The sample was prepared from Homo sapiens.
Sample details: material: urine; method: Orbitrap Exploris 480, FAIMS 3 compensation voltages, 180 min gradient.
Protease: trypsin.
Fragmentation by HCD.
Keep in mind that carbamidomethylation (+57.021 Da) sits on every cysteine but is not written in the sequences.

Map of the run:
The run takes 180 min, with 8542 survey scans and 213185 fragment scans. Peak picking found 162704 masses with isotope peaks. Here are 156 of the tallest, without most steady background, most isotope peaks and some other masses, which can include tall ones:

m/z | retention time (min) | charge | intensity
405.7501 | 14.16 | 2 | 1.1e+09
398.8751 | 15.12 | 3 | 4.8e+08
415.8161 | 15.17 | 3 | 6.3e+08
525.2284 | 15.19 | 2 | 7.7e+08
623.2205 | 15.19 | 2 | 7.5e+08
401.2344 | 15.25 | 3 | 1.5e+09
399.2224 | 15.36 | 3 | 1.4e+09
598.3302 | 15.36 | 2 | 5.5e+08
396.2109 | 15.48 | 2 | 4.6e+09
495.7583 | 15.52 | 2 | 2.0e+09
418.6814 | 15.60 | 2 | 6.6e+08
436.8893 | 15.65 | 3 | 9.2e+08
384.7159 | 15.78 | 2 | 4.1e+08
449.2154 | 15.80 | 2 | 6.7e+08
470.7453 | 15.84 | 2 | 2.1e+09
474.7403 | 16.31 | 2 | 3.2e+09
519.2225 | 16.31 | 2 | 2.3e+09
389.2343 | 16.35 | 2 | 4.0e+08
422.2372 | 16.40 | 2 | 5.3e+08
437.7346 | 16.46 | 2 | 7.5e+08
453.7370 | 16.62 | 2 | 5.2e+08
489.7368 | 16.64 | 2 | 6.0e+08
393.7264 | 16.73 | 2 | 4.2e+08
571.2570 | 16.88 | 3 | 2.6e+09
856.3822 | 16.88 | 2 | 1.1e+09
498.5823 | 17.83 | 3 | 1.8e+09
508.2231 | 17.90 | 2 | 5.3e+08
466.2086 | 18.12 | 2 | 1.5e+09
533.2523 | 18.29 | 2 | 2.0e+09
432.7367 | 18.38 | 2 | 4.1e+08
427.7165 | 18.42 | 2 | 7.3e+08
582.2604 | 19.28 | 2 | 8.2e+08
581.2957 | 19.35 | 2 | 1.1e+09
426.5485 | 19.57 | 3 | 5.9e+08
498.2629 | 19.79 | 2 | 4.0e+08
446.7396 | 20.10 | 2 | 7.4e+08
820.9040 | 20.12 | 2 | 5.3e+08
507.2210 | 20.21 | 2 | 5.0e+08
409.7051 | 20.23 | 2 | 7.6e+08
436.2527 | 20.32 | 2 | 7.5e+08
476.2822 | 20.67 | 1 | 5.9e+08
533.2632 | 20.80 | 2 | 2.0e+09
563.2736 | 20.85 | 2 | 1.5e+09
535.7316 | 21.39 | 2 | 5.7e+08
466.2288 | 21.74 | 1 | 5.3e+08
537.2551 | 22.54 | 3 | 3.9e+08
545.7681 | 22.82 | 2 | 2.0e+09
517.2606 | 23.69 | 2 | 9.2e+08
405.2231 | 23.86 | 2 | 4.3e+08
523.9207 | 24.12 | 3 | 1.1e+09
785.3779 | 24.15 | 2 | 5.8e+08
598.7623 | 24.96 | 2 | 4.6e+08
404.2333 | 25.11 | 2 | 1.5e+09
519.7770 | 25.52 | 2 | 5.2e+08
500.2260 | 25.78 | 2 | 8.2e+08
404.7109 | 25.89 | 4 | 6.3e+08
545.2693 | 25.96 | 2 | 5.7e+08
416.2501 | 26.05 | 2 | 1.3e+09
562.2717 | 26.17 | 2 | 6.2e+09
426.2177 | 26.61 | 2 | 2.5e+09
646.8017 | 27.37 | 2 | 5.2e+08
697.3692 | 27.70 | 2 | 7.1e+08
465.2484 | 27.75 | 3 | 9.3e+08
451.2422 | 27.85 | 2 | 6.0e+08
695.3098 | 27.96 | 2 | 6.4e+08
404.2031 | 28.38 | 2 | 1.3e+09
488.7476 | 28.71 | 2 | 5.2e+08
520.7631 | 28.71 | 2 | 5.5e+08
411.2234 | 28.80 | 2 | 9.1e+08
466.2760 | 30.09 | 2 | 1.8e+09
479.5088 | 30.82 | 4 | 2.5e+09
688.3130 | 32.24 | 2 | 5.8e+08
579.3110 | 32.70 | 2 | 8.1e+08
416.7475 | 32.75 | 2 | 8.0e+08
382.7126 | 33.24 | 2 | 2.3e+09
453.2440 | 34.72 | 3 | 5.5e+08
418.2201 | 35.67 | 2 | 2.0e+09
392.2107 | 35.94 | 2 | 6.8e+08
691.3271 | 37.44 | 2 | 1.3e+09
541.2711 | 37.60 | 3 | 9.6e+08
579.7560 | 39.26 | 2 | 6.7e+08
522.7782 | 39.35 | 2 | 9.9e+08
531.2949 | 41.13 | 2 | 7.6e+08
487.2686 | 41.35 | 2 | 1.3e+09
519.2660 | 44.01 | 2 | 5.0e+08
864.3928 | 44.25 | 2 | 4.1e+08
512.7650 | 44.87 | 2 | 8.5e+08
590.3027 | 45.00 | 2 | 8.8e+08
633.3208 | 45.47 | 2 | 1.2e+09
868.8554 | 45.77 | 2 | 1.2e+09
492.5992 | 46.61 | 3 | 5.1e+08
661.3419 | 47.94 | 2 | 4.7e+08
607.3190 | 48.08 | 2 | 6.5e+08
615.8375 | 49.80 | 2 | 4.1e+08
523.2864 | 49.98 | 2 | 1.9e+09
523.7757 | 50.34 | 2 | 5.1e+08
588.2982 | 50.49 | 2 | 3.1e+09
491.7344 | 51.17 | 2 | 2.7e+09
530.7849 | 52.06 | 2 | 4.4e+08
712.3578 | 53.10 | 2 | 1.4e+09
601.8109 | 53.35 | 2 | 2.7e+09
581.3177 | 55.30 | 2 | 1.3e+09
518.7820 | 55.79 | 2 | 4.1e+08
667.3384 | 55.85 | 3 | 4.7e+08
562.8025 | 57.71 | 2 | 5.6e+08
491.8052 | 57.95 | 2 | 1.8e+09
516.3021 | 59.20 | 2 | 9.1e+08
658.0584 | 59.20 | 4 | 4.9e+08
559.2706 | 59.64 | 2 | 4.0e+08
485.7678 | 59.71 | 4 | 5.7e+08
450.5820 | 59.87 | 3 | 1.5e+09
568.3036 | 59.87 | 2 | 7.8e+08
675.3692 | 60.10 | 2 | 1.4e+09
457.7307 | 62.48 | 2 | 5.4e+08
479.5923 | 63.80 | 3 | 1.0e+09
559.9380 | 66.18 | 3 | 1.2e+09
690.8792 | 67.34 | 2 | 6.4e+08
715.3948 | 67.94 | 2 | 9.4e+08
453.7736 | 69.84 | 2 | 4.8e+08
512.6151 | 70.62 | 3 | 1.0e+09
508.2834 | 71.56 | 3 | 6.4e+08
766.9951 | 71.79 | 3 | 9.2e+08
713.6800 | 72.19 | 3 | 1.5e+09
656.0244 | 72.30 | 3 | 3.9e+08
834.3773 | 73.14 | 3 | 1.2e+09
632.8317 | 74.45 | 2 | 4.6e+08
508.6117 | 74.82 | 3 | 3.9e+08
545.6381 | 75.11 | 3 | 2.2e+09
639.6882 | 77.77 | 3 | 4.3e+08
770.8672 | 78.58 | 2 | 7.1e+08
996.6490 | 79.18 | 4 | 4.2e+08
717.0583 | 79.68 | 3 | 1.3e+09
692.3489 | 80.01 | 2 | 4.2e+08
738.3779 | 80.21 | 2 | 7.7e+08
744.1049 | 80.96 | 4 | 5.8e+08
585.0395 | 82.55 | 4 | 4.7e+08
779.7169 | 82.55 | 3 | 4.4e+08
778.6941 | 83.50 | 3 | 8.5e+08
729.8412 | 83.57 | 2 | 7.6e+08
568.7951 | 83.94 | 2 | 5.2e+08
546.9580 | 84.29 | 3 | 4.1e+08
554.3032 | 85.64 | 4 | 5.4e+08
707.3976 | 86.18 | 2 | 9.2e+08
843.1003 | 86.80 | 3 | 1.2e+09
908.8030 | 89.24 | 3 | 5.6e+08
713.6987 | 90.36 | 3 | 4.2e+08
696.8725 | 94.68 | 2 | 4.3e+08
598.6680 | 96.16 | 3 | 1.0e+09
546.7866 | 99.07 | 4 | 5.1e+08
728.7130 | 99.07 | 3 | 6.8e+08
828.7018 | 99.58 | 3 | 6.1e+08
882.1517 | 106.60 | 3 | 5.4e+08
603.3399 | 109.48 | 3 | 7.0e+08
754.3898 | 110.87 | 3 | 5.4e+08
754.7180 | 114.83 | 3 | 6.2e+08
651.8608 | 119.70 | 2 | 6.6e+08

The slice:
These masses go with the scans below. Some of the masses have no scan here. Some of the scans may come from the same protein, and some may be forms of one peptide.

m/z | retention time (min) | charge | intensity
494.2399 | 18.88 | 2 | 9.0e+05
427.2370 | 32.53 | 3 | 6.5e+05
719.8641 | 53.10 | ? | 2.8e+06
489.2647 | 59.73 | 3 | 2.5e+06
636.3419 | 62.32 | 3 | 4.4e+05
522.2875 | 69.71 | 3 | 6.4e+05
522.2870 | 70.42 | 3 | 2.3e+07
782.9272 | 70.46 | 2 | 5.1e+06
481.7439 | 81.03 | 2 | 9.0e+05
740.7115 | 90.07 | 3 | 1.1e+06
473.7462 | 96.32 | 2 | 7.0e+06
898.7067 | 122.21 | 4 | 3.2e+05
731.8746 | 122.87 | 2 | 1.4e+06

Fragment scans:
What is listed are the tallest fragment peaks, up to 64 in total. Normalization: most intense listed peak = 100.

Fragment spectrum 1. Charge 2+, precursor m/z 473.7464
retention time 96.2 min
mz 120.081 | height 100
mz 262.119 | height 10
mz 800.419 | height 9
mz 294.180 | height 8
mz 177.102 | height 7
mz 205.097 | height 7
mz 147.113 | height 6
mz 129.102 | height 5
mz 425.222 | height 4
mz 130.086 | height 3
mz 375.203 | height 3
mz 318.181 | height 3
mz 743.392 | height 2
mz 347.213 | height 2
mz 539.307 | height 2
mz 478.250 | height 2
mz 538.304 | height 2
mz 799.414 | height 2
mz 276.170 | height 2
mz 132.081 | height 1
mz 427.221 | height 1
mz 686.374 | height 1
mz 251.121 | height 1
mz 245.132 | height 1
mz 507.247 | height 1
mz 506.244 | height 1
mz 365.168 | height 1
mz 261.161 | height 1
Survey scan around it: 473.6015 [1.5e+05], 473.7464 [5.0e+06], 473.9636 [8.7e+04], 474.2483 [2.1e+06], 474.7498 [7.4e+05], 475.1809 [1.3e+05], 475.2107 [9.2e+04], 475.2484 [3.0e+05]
Assigned peaks: 120.081 (imm(F)), 129.102 (y1-H2O), 130.086 (y1-NH3), 147.113 (y1), 177.102 (a2), 205.097 (b2), 245.132 (internal-LM), 261.161 (internal-FL), 262.119 (b3), 276.170 (y2-H2O), 294.180 (y2), 318.181 (internal-GFL), 375.203 (internal-GGFL), 425.222 (y3), 538.304 (y4), 799.414 (y7)
Best hit: FGGFLMFK 0.99

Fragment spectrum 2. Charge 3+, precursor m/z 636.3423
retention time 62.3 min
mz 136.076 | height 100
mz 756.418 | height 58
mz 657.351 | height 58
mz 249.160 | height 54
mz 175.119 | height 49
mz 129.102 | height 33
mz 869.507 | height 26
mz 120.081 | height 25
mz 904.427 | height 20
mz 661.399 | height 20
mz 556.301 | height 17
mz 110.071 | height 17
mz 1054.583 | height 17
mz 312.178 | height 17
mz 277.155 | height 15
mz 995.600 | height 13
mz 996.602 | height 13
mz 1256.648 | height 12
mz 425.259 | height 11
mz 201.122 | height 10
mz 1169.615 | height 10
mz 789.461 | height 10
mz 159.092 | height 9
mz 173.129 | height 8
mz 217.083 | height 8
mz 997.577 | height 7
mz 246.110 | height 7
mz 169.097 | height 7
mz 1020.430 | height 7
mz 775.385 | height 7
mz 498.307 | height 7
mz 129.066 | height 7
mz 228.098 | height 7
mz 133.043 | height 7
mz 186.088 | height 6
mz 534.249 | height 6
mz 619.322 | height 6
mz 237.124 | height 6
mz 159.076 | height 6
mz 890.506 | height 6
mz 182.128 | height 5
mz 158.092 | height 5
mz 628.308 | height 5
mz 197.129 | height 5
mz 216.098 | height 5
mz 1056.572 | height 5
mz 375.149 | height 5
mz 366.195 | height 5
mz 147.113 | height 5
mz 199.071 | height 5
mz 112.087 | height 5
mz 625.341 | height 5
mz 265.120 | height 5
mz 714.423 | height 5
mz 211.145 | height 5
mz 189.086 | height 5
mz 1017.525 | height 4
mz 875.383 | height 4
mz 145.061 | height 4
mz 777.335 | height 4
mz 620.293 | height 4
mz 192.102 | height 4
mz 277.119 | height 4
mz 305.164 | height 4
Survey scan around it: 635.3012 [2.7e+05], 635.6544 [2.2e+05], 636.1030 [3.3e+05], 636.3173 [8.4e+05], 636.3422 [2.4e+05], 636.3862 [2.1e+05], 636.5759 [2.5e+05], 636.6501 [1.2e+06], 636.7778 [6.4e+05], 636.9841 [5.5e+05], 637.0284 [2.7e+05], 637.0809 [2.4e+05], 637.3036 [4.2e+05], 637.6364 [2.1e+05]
Assigned peaks: 112.087 (imm(R-NH3)), 120.081 (imm(F)), 158.092 (y1-NH3), 159.076 (a2), 159.092 (imm(W)), 175.119 (y1), 628.308 (b5), 661.399 (y6), 775.385 (b6), 789.461 (y7), 890.506 (y8), 904.427 (b7), 1017.525 (b8)
Best hit: GERVWFELTQGSITKR 0.90
Another precursor seems to contribute: IYTGSESDGQIVTMIHR (3+), giving 277.155 (b2), 312.178 (y2), 425.259 (y3), 556.301 (y4), 657.351 (y5), 756.418 (y6), 869.507 (y7), 1054.583 (y9), 1169.615 (y10), 1256.648 (y11)

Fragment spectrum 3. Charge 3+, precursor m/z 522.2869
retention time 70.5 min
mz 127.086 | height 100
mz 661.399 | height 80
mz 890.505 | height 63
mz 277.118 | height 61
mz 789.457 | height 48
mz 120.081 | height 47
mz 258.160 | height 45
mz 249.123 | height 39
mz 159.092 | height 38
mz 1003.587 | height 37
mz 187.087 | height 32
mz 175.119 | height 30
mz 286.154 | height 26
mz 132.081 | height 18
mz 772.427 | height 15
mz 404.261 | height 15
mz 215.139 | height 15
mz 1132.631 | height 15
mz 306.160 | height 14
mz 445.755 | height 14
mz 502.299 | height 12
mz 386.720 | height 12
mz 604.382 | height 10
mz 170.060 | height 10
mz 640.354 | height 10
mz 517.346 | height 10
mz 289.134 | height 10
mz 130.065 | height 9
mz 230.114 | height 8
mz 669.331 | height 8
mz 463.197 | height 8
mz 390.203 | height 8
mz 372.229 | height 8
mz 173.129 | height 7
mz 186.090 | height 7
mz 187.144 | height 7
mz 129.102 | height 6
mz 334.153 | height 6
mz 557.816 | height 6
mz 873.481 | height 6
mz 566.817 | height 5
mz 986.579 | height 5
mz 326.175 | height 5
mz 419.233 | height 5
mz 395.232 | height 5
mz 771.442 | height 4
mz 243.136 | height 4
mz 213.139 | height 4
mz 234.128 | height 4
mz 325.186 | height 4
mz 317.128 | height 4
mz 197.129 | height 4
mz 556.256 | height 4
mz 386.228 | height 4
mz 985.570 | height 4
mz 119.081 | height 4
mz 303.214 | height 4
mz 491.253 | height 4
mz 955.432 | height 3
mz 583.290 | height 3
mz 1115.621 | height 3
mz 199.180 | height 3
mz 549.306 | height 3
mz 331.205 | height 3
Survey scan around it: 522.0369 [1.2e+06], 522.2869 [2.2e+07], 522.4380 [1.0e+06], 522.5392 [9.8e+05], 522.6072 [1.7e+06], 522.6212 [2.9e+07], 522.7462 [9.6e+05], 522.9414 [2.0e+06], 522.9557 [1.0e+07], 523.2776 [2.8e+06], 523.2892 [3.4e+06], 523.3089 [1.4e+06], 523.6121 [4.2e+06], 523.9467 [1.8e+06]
Relative to scan 2, the neutral mass is about 342.17 Da lighter. Shared peaks include scan 2's y1, y6, y7 and y8.
Assigned peaks: 120.081 (imm(F)), 159.092 (imm(W)), 175.119 (y1), 187.144 (internal-LT-CO), 197.129 (internal-LT-H2O), 215.139 (internal-LT), 230.114 (internal-TQ), 243.136 (internal-EL), 249.123 (internal-FE-CO), 258.160 (a2), 277.118 (internal-FE), 286.154 (b2), 303.214 (y2), 306.160 (internal-WF-CO), 331.205 (y6++), 334.153 (internal-WF), 386.228 (y7-H2O++), 386.720 (y7-NH3++), 390.203 (internal-FEL), 395.232 (y7++), 404.261 (y3), 445.755 (y8++), 463.197 (internal-WFE), 491.253 (internal-FELT), 502.299 (y9++), 517.346 (y4), 557.816 (y10-H2O++), 566.817 (y10++), 604.382 (y5), 640.354 (y11++), 661.399 (y6), 771.442 (y7-H2O), 772.427 (y7-NH3), 789.457 (y7), 873.481 (y8-NH3), 890.505 (y8), 985.570 (y9-H2O), 1003.587 (y9), 1132.631 (y10)
Best hit: VWFELTQGSITKR 0.98

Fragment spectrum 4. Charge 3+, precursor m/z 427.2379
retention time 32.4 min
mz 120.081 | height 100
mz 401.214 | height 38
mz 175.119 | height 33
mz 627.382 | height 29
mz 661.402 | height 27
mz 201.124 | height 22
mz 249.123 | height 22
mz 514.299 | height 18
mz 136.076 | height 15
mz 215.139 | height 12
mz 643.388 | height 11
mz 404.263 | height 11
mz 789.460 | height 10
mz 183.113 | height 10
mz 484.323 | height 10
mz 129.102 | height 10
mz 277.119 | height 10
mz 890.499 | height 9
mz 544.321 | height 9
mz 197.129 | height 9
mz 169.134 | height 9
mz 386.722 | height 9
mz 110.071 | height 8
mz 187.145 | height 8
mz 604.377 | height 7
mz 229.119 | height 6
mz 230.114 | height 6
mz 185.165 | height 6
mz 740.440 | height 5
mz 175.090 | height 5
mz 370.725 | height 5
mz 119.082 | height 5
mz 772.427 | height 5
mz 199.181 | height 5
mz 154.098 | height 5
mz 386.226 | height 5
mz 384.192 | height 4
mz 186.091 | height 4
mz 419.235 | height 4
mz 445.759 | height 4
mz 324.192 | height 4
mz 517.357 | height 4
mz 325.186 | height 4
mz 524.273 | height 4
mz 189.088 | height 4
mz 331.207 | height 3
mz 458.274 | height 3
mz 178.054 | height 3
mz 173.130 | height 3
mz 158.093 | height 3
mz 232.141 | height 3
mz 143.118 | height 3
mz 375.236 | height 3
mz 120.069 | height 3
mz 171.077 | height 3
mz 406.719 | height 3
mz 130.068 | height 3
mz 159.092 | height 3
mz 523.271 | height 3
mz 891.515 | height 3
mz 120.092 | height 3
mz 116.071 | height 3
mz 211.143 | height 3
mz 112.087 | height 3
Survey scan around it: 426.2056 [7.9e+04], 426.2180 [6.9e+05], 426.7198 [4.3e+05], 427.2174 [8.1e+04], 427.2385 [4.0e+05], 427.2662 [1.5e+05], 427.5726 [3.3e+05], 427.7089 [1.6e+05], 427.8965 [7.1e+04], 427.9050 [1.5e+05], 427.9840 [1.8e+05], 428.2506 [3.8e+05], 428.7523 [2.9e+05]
Against scan 3, the neutral mass is about 285.15 Da lighter. Recurring here: that scan's y1, y3, y5, y6, y6++, y7, y8 and y8++.
Assigned peaks: 112.087 (imm(R-NH3)), 120.081 (imm(F)), 158.093 (y1-NH3), 173.130 (internal-SI-CO), 175.119 (y1), 183.113 (internal-SI-H2O), 187.145 (internal-LT-CO), 197.129 (internal-LT-H2O), 201.124 (internal-SI), 215.139 (internal-LT), 230.114 (internal-TQ), 249.123 (a2), 277.119 (b2), 331.207 (y6++), 386.226 (y7-H2O++), 386.722 (y7-NH3++), 404.263 (y3), 445.759 (y8++), 604.377 (y5), 643.388 (y6-H2O), 661.402 (y6), 772.427 (y7-NH3), 789.460 (y7), 890.499 (y8)
Best hit: FELTQGSITKR 0.99

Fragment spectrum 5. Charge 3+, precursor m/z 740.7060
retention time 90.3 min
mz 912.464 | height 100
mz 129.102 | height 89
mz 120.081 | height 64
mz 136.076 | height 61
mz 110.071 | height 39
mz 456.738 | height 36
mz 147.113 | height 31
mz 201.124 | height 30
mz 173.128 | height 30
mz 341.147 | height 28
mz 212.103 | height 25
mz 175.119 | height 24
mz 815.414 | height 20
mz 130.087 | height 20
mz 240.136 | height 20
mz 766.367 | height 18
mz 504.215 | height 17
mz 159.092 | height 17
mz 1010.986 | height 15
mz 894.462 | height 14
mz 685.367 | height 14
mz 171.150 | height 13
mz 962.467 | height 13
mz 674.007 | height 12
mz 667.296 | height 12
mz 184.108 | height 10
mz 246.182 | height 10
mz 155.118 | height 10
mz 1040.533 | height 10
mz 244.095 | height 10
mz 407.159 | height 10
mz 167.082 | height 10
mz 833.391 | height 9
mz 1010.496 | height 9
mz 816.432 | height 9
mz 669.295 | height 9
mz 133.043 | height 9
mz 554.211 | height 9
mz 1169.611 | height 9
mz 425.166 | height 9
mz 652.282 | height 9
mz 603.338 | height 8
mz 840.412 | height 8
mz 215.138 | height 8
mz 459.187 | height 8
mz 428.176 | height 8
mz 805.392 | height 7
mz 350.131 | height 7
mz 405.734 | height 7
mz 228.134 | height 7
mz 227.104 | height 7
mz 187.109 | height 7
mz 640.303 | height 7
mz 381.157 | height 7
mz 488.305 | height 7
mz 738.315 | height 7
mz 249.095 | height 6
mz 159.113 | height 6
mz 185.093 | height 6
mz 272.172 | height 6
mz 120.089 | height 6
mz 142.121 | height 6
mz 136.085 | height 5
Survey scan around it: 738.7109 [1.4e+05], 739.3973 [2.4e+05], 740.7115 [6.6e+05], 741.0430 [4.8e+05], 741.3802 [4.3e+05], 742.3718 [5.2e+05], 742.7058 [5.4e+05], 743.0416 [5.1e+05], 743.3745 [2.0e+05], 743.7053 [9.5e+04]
Assigned peaks: 120.081 (imm(F)), 129.102 (y1-H2O), 130.087 (y1-NH3), 136.076 (imm(Y)), 147.113 (y1), 167.082 (internal-SP-H2O), 173.128 (a2), 184.108 (internal-PN-CO), 185.093 (internal-SP), 201.124 (b2), 212.103 (internal-PN), 244.095 (internal-NE), 246.182 (y2), 341.147 (internal-PNE), 407.159 (internal-NEY), 425.166 (internal-PPDD), 428.176 (internal-SPNE), 456.738 (y8++), 488.305 (y4), 554.211 (internal-PPDDE), 603.338 (y5), 667.296 (internal-PPDDEL), 674.007 (y17+++), 685.367 (y12++), 738.315 (internal-PNEYFS), 815.414 (y7), 833.391 (b7-H2O), 894.462 (y8-H2O), 912.464 (y8), 1010.496 (y17++), 1169.611 (y10)
Best hit: LSPNEYFSLEKPPDDELVK 0.99

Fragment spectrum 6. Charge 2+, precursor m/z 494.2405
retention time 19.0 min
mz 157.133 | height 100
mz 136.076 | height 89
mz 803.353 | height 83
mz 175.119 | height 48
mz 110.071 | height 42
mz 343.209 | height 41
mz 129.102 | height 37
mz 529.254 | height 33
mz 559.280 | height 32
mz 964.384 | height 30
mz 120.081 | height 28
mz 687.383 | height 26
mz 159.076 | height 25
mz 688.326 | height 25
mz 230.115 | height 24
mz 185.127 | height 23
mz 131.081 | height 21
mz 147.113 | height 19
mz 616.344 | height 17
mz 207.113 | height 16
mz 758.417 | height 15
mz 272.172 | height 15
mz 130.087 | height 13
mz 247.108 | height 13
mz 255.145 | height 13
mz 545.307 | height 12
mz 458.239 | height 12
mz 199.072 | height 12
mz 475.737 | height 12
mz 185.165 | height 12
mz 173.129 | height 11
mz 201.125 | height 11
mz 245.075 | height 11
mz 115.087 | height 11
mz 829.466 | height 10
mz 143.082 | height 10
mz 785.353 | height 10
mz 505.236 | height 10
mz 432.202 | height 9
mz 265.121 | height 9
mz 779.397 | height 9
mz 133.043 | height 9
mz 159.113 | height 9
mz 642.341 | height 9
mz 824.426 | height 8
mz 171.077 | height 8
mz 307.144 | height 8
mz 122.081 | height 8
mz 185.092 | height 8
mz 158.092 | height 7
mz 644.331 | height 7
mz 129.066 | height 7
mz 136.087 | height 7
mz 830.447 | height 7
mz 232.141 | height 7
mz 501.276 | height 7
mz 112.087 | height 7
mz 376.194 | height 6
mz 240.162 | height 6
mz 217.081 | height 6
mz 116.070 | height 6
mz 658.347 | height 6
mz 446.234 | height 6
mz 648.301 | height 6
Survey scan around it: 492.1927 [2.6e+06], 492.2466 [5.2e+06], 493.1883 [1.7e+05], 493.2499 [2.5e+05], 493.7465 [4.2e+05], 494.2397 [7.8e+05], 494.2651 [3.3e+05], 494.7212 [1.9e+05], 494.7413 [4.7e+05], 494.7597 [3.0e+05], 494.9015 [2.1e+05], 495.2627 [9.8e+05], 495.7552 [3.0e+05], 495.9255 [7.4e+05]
Assigned peaks: 112.087 (imm(R-NH3)), 157.133 (a2), 158.092 (y1-NH3), 175.119 (y1), 185.127 (b2), 255.145 (y2-NH3), 272.172 (y2), 343.209 (y3), 458.239 (y4), 559.280 (y5), 688.326 (y6), 803.353 (y7)
Best hit: ALDETDAPR 0.99

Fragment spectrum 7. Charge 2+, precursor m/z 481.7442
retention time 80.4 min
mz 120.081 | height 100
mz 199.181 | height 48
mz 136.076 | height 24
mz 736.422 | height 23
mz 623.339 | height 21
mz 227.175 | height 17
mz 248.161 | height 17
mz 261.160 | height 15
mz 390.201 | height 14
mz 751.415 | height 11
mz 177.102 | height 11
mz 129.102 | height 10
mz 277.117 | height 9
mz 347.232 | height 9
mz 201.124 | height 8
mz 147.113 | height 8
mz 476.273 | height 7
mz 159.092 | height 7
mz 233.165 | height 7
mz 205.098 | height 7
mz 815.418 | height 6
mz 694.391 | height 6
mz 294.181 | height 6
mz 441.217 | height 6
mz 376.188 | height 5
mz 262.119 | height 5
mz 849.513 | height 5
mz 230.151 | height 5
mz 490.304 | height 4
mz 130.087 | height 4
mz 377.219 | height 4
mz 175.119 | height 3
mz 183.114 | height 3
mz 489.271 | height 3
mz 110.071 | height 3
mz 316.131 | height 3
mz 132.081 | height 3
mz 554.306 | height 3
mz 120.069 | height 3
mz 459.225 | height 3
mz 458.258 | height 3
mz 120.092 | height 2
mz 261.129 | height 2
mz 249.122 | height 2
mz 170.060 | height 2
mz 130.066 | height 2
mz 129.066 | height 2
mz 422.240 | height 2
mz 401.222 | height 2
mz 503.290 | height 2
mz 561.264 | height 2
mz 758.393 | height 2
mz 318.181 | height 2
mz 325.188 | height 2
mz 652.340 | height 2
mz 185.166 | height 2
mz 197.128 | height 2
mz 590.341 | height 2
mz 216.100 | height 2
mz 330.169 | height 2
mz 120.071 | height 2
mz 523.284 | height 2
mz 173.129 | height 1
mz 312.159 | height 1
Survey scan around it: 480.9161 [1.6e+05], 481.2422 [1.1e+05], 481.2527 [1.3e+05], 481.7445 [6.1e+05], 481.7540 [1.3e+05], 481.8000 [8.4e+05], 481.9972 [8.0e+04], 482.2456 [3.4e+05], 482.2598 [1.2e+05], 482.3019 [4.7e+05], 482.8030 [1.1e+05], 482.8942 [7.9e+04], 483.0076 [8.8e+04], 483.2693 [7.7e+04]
Relative to scan 1, this peptide measures about 16.00 Da heavier. The peaks in common include scan 1's b2, b3, y1 and y2. Shifted by that mass: that scan's y3 to 441.217, y4 to 554.306, y7 to 815.418.
Assigned peaks: 120.081 (imm(F)), 129.102 (y1-H2O), 130.087 (y1-NH3), 147.113 (y1), 177.102 (a2), 205.098 (b2), 262.119 (b3), 294.181 (y2), 318.181 (internal-GFL), 377.219 (y3-CH4SO), 441.217 (y3), 490.304 (y4-CH4SO), 554.306 (y4), 694.391 (y6-CH4SO), 751.415 (y7-CH4SO), 758.393 (y6), 815.418 (y7)
Best hit: FGGFLM(+15.99)FK 0.95

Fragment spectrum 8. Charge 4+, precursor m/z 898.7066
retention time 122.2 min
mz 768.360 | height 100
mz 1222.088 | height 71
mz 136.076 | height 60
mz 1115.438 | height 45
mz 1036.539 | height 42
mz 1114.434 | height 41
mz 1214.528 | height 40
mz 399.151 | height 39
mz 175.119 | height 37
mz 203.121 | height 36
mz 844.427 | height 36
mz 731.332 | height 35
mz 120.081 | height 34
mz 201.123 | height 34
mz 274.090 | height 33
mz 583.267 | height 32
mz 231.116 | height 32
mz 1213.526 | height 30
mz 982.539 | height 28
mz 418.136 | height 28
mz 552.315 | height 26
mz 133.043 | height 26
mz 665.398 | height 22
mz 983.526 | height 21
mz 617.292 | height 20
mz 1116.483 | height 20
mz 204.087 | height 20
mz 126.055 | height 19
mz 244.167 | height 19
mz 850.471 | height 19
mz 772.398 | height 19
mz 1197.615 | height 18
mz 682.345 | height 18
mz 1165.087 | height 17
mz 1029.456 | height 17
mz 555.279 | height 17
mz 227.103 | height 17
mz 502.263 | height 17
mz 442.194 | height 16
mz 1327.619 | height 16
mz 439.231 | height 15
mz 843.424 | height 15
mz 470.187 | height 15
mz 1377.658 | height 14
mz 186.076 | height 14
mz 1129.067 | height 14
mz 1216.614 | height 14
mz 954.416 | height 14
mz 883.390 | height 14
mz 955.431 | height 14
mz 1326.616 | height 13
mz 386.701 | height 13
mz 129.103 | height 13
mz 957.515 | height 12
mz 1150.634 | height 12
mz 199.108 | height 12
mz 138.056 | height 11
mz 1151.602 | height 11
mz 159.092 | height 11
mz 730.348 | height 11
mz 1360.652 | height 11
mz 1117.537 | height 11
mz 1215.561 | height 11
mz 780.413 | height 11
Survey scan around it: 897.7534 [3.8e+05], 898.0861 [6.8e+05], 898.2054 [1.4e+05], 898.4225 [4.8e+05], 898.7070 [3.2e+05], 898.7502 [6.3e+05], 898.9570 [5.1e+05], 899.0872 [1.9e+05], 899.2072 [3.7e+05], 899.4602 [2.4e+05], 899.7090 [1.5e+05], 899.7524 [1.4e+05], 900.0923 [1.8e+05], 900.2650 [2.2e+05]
Assigned peaks: 120.081 (imm(F)), 136.076 (imm(Y)), 175.119 (y1), 201.123 (a2), 439.231 (y3), 552.315 (y4), 555.279 (internal-PLEGAS), 665.398 (y5), 850.471 (y7), 1036.539 (y9), 1129.067 (b21++), 1197.615 (b11), 1222.088 (b23++)
Best hit: N(+0.98)LSIAESRPLDSRFPLEGASDADIGENALLTYR 0.75

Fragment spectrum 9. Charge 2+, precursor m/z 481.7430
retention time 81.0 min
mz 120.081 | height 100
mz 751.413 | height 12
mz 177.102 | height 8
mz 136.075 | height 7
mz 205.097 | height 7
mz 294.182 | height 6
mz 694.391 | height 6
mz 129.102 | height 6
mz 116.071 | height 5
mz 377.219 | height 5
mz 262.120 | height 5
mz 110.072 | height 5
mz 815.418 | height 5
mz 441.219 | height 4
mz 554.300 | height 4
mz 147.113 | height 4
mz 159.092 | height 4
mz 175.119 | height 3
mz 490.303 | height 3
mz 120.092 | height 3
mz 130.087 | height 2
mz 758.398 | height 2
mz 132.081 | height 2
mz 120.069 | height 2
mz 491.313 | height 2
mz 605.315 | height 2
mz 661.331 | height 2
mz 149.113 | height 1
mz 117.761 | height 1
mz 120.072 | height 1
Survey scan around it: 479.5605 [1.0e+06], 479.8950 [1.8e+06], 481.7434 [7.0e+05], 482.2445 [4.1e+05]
Same precursor as scan 7. The peaks in common include that scan's b2, b3, y1, y2, y3, y4, y6 and y7.
Assigned peaks: 120.081 (imm(F)), 129.102 (y1-H2O), 130.087 (y1-NH3), 147.113 (y1), 177.102 (a2), 205.097 (b2), 262.120 (b3), 294.182 (y2), 377.219 (y3-CH4SO), 441.219 (y3), 490.303 (y4-CH4SO), 554.300 (y4), 605.315 (b6-CH4SO), 694.391 (y6-CH4SO), 751.413 (y7-CH4SO), 758.398 (y6), 815.418 (y7)
Best hit: FGGFLM(+15.99)FK 0.99

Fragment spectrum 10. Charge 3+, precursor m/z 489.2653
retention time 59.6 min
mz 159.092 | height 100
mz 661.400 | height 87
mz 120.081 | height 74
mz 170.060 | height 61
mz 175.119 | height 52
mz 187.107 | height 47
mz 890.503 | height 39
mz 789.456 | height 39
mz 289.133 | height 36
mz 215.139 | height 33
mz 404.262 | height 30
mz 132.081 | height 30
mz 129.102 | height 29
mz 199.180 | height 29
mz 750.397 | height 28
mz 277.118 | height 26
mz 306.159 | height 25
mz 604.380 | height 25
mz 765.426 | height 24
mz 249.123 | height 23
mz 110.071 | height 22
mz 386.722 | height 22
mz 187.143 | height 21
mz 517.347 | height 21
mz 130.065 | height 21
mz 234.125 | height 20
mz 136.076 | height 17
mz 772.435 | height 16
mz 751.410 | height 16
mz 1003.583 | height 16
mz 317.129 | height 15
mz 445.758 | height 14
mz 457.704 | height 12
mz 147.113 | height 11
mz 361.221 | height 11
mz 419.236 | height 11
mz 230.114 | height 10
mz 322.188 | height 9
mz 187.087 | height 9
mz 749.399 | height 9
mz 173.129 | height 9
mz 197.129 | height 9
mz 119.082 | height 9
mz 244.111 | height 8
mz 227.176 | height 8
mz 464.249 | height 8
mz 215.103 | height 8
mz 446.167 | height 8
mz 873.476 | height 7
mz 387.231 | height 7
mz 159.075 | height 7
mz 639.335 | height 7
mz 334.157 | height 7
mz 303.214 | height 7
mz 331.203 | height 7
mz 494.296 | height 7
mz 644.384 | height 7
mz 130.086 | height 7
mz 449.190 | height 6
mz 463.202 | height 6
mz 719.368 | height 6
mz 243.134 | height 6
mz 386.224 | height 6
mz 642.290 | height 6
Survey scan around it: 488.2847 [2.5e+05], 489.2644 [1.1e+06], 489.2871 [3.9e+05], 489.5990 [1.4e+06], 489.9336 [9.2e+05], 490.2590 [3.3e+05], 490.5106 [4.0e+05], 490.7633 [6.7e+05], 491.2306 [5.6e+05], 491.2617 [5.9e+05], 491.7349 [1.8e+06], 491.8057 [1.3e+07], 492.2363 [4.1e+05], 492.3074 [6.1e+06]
Compared with scan 3, this peptide measures about 99.06 Da lighter. The peaks in common include scan 3's y4, y5, y6, y6++, y7, y8, y8++ and y9.
Assigned peaks: 120.081 (imm(F)), 159.092 (imm(W)), 175.119 (y1), 187.143 (internal-LT-CO), 197.129 (internal-LT-H2O), 215.139 (internal-LT), 230.114 (internal-TQ), 243.134 (internal-EL), 249.123 (internal-FE-CO), 277.118 (internal-FE), 303.214 (y2), 306.159 (a2), 331.203 (y6++), 334.157 (b2), 386.224 (y7-H2O++), 386.722 (y7-NH3++), 387.231 (y3-NH3), 404.262 (y3), 445.758 (y8++), 463.202 (b3), 517.347 (y4), 604.380 (y5), 644.384 (y6-NH3), 661.400 (y6), 772.435 (y7-NH3), 789.456 (y7), 873.476 (y8-NH3), 890.503 (y8), 1003.583 (y9)
Best hit: WFELTQGSITKR 0.99

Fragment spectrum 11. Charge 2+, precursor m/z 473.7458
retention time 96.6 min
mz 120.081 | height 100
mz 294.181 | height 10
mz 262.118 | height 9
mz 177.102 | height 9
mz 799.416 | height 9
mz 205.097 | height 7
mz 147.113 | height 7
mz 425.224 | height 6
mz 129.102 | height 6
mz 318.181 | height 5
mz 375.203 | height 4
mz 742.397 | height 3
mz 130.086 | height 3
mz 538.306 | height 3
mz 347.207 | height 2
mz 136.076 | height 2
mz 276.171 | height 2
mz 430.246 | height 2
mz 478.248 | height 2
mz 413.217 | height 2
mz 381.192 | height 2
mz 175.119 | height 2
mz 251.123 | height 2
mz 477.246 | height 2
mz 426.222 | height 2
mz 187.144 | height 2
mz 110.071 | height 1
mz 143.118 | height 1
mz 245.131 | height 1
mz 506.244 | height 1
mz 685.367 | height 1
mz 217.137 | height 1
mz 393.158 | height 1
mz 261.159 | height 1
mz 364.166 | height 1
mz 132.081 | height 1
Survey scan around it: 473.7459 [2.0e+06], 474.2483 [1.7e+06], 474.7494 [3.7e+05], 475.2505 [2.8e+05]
Same precursor as scan 1 and at about the same time. The peaks in common include that scan's b2, b3, y1, y2, y3, y4 and y7.
Assigned peaks: 120.081 (imm(F)), 129.102 (y1-H2O), 130.086 (y1-NH3), 147.113 (y1), 177.102 (a2), 205.097 (b2), 217.137 (internal-LM-CO), 245.131 (internal-LM), 261.159 (internal-FL), 262.118 (b3), 276.171 (y2-H2O), 294.181 (y2), 318.181 (internal-GFL), 375.203 (internal-GGFL), 425.224 (y3), 538.306 (y4), 742.397 (y6), 799.416 (y7)
Best hit: FGGFLMFK 0.99

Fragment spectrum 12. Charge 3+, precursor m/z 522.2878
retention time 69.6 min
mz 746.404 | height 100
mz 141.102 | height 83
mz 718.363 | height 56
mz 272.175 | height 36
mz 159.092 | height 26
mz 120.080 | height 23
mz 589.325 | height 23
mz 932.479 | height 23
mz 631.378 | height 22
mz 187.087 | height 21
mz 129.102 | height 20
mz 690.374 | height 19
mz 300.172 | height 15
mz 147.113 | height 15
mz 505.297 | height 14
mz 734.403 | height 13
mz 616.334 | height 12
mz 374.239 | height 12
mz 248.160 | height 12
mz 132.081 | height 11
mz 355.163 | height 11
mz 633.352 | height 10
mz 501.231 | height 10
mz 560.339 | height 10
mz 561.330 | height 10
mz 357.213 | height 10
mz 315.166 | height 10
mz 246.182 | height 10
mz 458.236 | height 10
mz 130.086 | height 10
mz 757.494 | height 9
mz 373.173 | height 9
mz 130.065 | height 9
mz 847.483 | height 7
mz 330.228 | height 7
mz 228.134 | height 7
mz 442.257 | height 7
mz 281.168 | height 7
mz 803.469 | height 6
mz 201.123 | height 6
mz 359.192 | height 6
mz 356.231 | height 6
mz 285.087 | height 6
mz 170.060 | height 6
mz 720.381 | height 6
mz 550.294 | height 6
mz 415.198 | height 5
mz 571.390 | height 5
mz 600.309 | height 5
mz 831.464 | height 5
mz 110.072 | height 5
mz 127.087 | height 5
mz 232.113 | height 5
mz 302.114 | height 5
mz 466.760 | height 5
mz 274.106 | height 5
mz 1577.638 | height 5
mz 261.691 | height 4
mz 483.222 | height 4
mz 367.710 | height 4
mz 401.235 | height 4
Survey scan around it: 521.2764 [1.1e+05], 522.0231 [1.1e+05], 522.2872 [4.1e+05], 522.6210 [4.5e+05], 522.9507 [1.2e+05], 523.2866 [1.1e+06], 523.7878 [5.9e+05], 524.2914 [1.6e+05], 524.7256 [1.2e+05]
Assigned peaks: 120.080 (b2-NH3++), 129.102 (y1-H2O), 130.086 (y1-NH3), 147.113 (y1), 159.092 (imm(W)), 248.160 (y2), 359.192 (y7-NH3++), 367.710 (y7++), 442.257 (b3), 458.236 (b7-NH3++), 466.760 (b7++), 505.297 (y5), 550.294 (b9-H2O++), 561.330 (a4), 589.325 (b4), 616.334 (y6-NH3), 633.352 (y6), 690.374 (a5), 718.363 (b5), 734.403 (y7), 831.464 (b6), 847.483 (y8)
Best hit: RVWFELTQGSITK 0.99

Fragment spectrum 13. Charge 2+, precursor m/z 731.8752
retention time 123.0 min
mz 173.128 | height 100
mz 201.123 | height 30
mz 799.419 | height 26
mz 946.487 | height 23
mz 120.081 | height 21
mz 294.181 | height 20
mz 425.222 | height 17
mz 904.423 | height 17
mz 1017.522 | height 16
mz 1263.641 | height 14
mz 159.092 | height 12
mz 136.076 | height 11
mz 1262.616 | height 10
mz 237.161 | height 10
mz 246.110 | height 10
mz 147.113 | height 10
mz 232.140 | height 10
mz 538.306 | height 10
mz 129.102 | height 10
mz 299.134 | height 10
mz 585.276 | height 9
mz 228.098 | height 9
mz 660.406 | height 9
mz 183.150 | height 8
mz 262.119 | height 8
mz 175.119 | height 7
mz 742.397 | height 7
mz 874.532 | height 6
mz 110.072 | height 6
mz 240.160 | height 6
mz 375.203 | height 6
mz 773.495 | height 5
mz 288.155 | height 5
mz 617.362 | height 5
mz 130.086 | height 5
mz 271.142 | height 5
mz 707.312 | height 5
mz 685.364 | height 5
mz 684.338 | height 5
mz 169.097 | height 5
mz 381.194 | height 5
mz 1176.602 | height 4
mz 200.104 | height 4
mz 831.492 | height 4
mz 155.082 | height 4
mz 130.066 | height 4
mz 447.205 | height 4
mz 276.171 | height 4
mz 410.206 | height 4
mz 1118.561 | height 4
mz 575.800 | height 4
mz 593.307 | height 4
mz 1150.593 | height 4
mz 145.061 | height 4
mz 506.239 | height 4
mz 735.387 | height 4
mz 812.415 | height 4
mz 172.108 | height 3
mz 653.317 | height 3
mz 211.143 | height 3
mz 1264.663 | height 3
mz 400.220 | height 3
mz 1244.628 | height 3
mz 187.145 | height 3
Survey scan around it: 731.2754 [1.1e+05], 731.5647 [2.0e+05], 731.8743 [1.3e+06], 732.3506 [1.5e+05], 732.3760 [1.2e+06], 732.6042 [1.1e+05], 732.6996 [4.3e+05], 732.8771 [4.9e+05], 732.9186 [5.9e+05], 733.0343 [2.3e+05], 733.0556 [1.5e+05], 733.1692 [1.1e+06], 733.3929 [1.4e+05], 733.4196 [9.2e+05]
Against scan 1, the neutral mass is about 516.26 Da heavier. Recurring here: that scan's y1, y2, y3, y4 and y7.
Assigned peaks: 120.081 (imm(F)), 129.102 (y1-H2O), 130.086 (y1-NH3), 145.061 (internal-SG), 147.113 (y1), 173.128 (a2), 201.123 (b2), 228.098 (internal-SGT-H2O), 246.110 (internal-SGT), 262.119 (internal-FGG), 276.171 (y2-H2O), 288.155 (b3), 294.181 (y2), 375.203 (internal-GGFL), 425.222 (y3), 538.306 (y4), 742.397 (y6), 799.419 (y7), 946.487 (y8), 1017.522 (y9), 1118.561 (y10), 1262.616 (y12)
Best hit: SLSGTAFGGFLMFK 0.99

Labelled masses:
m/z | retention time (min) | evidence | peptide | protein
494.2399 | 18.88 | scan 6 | ALDETDAPR | PCDHA4 (or a close relative)
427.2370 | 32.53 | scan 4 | FELTQGSITKR | MMRN2
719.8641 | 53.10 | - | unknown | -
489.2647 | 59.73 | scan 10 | WFELTQGSITKR | MMRN2
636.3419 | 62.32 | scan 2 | GERVWFELTQGSITKR | MMRN2
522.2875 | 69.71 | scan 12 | RVWFELTQGSITK | MMRN2
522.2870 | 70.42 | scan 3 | VWFELTQGSITKR | MMRN2
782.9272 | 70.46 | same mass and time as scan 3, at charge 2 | VWFELTQGSITKR | MMRN2
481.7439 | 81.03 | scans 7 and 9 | FGGFLM(+15.99)FK | MMRN2
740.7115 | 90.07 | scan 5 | LSPNEYFSLEKPPDDELVK | PCDHA4
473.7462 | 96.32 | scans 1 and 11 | FGGFLMFK | MMRN2
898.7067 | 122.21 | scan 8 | N(+0.98)LSIAESRPLDSRFPLEGASDADIGENALLTYR (uncertain) | PCDHA4, if the peptide is right
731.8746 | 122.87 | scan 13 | SLSGTAFGGFLMFK | MMRN2

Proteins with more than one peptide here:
- Scans 1, 2, 3, 4, 7, 9, 10, 11, 12 and 13: 7 peptides of Multimerin-2 (MMRN2, Q9H8L6). These scans cover residues 919-948 of its 949 residues.
- Scans 5 and 6: 2 peptides of Protocadherin alpha-4 (PCDHA4, Q9UN74). These scans cover residues 172-190 and 636-644 of its 947 residues. 1 of the peptides could also come from a close relative. Scan 8 may belong here too.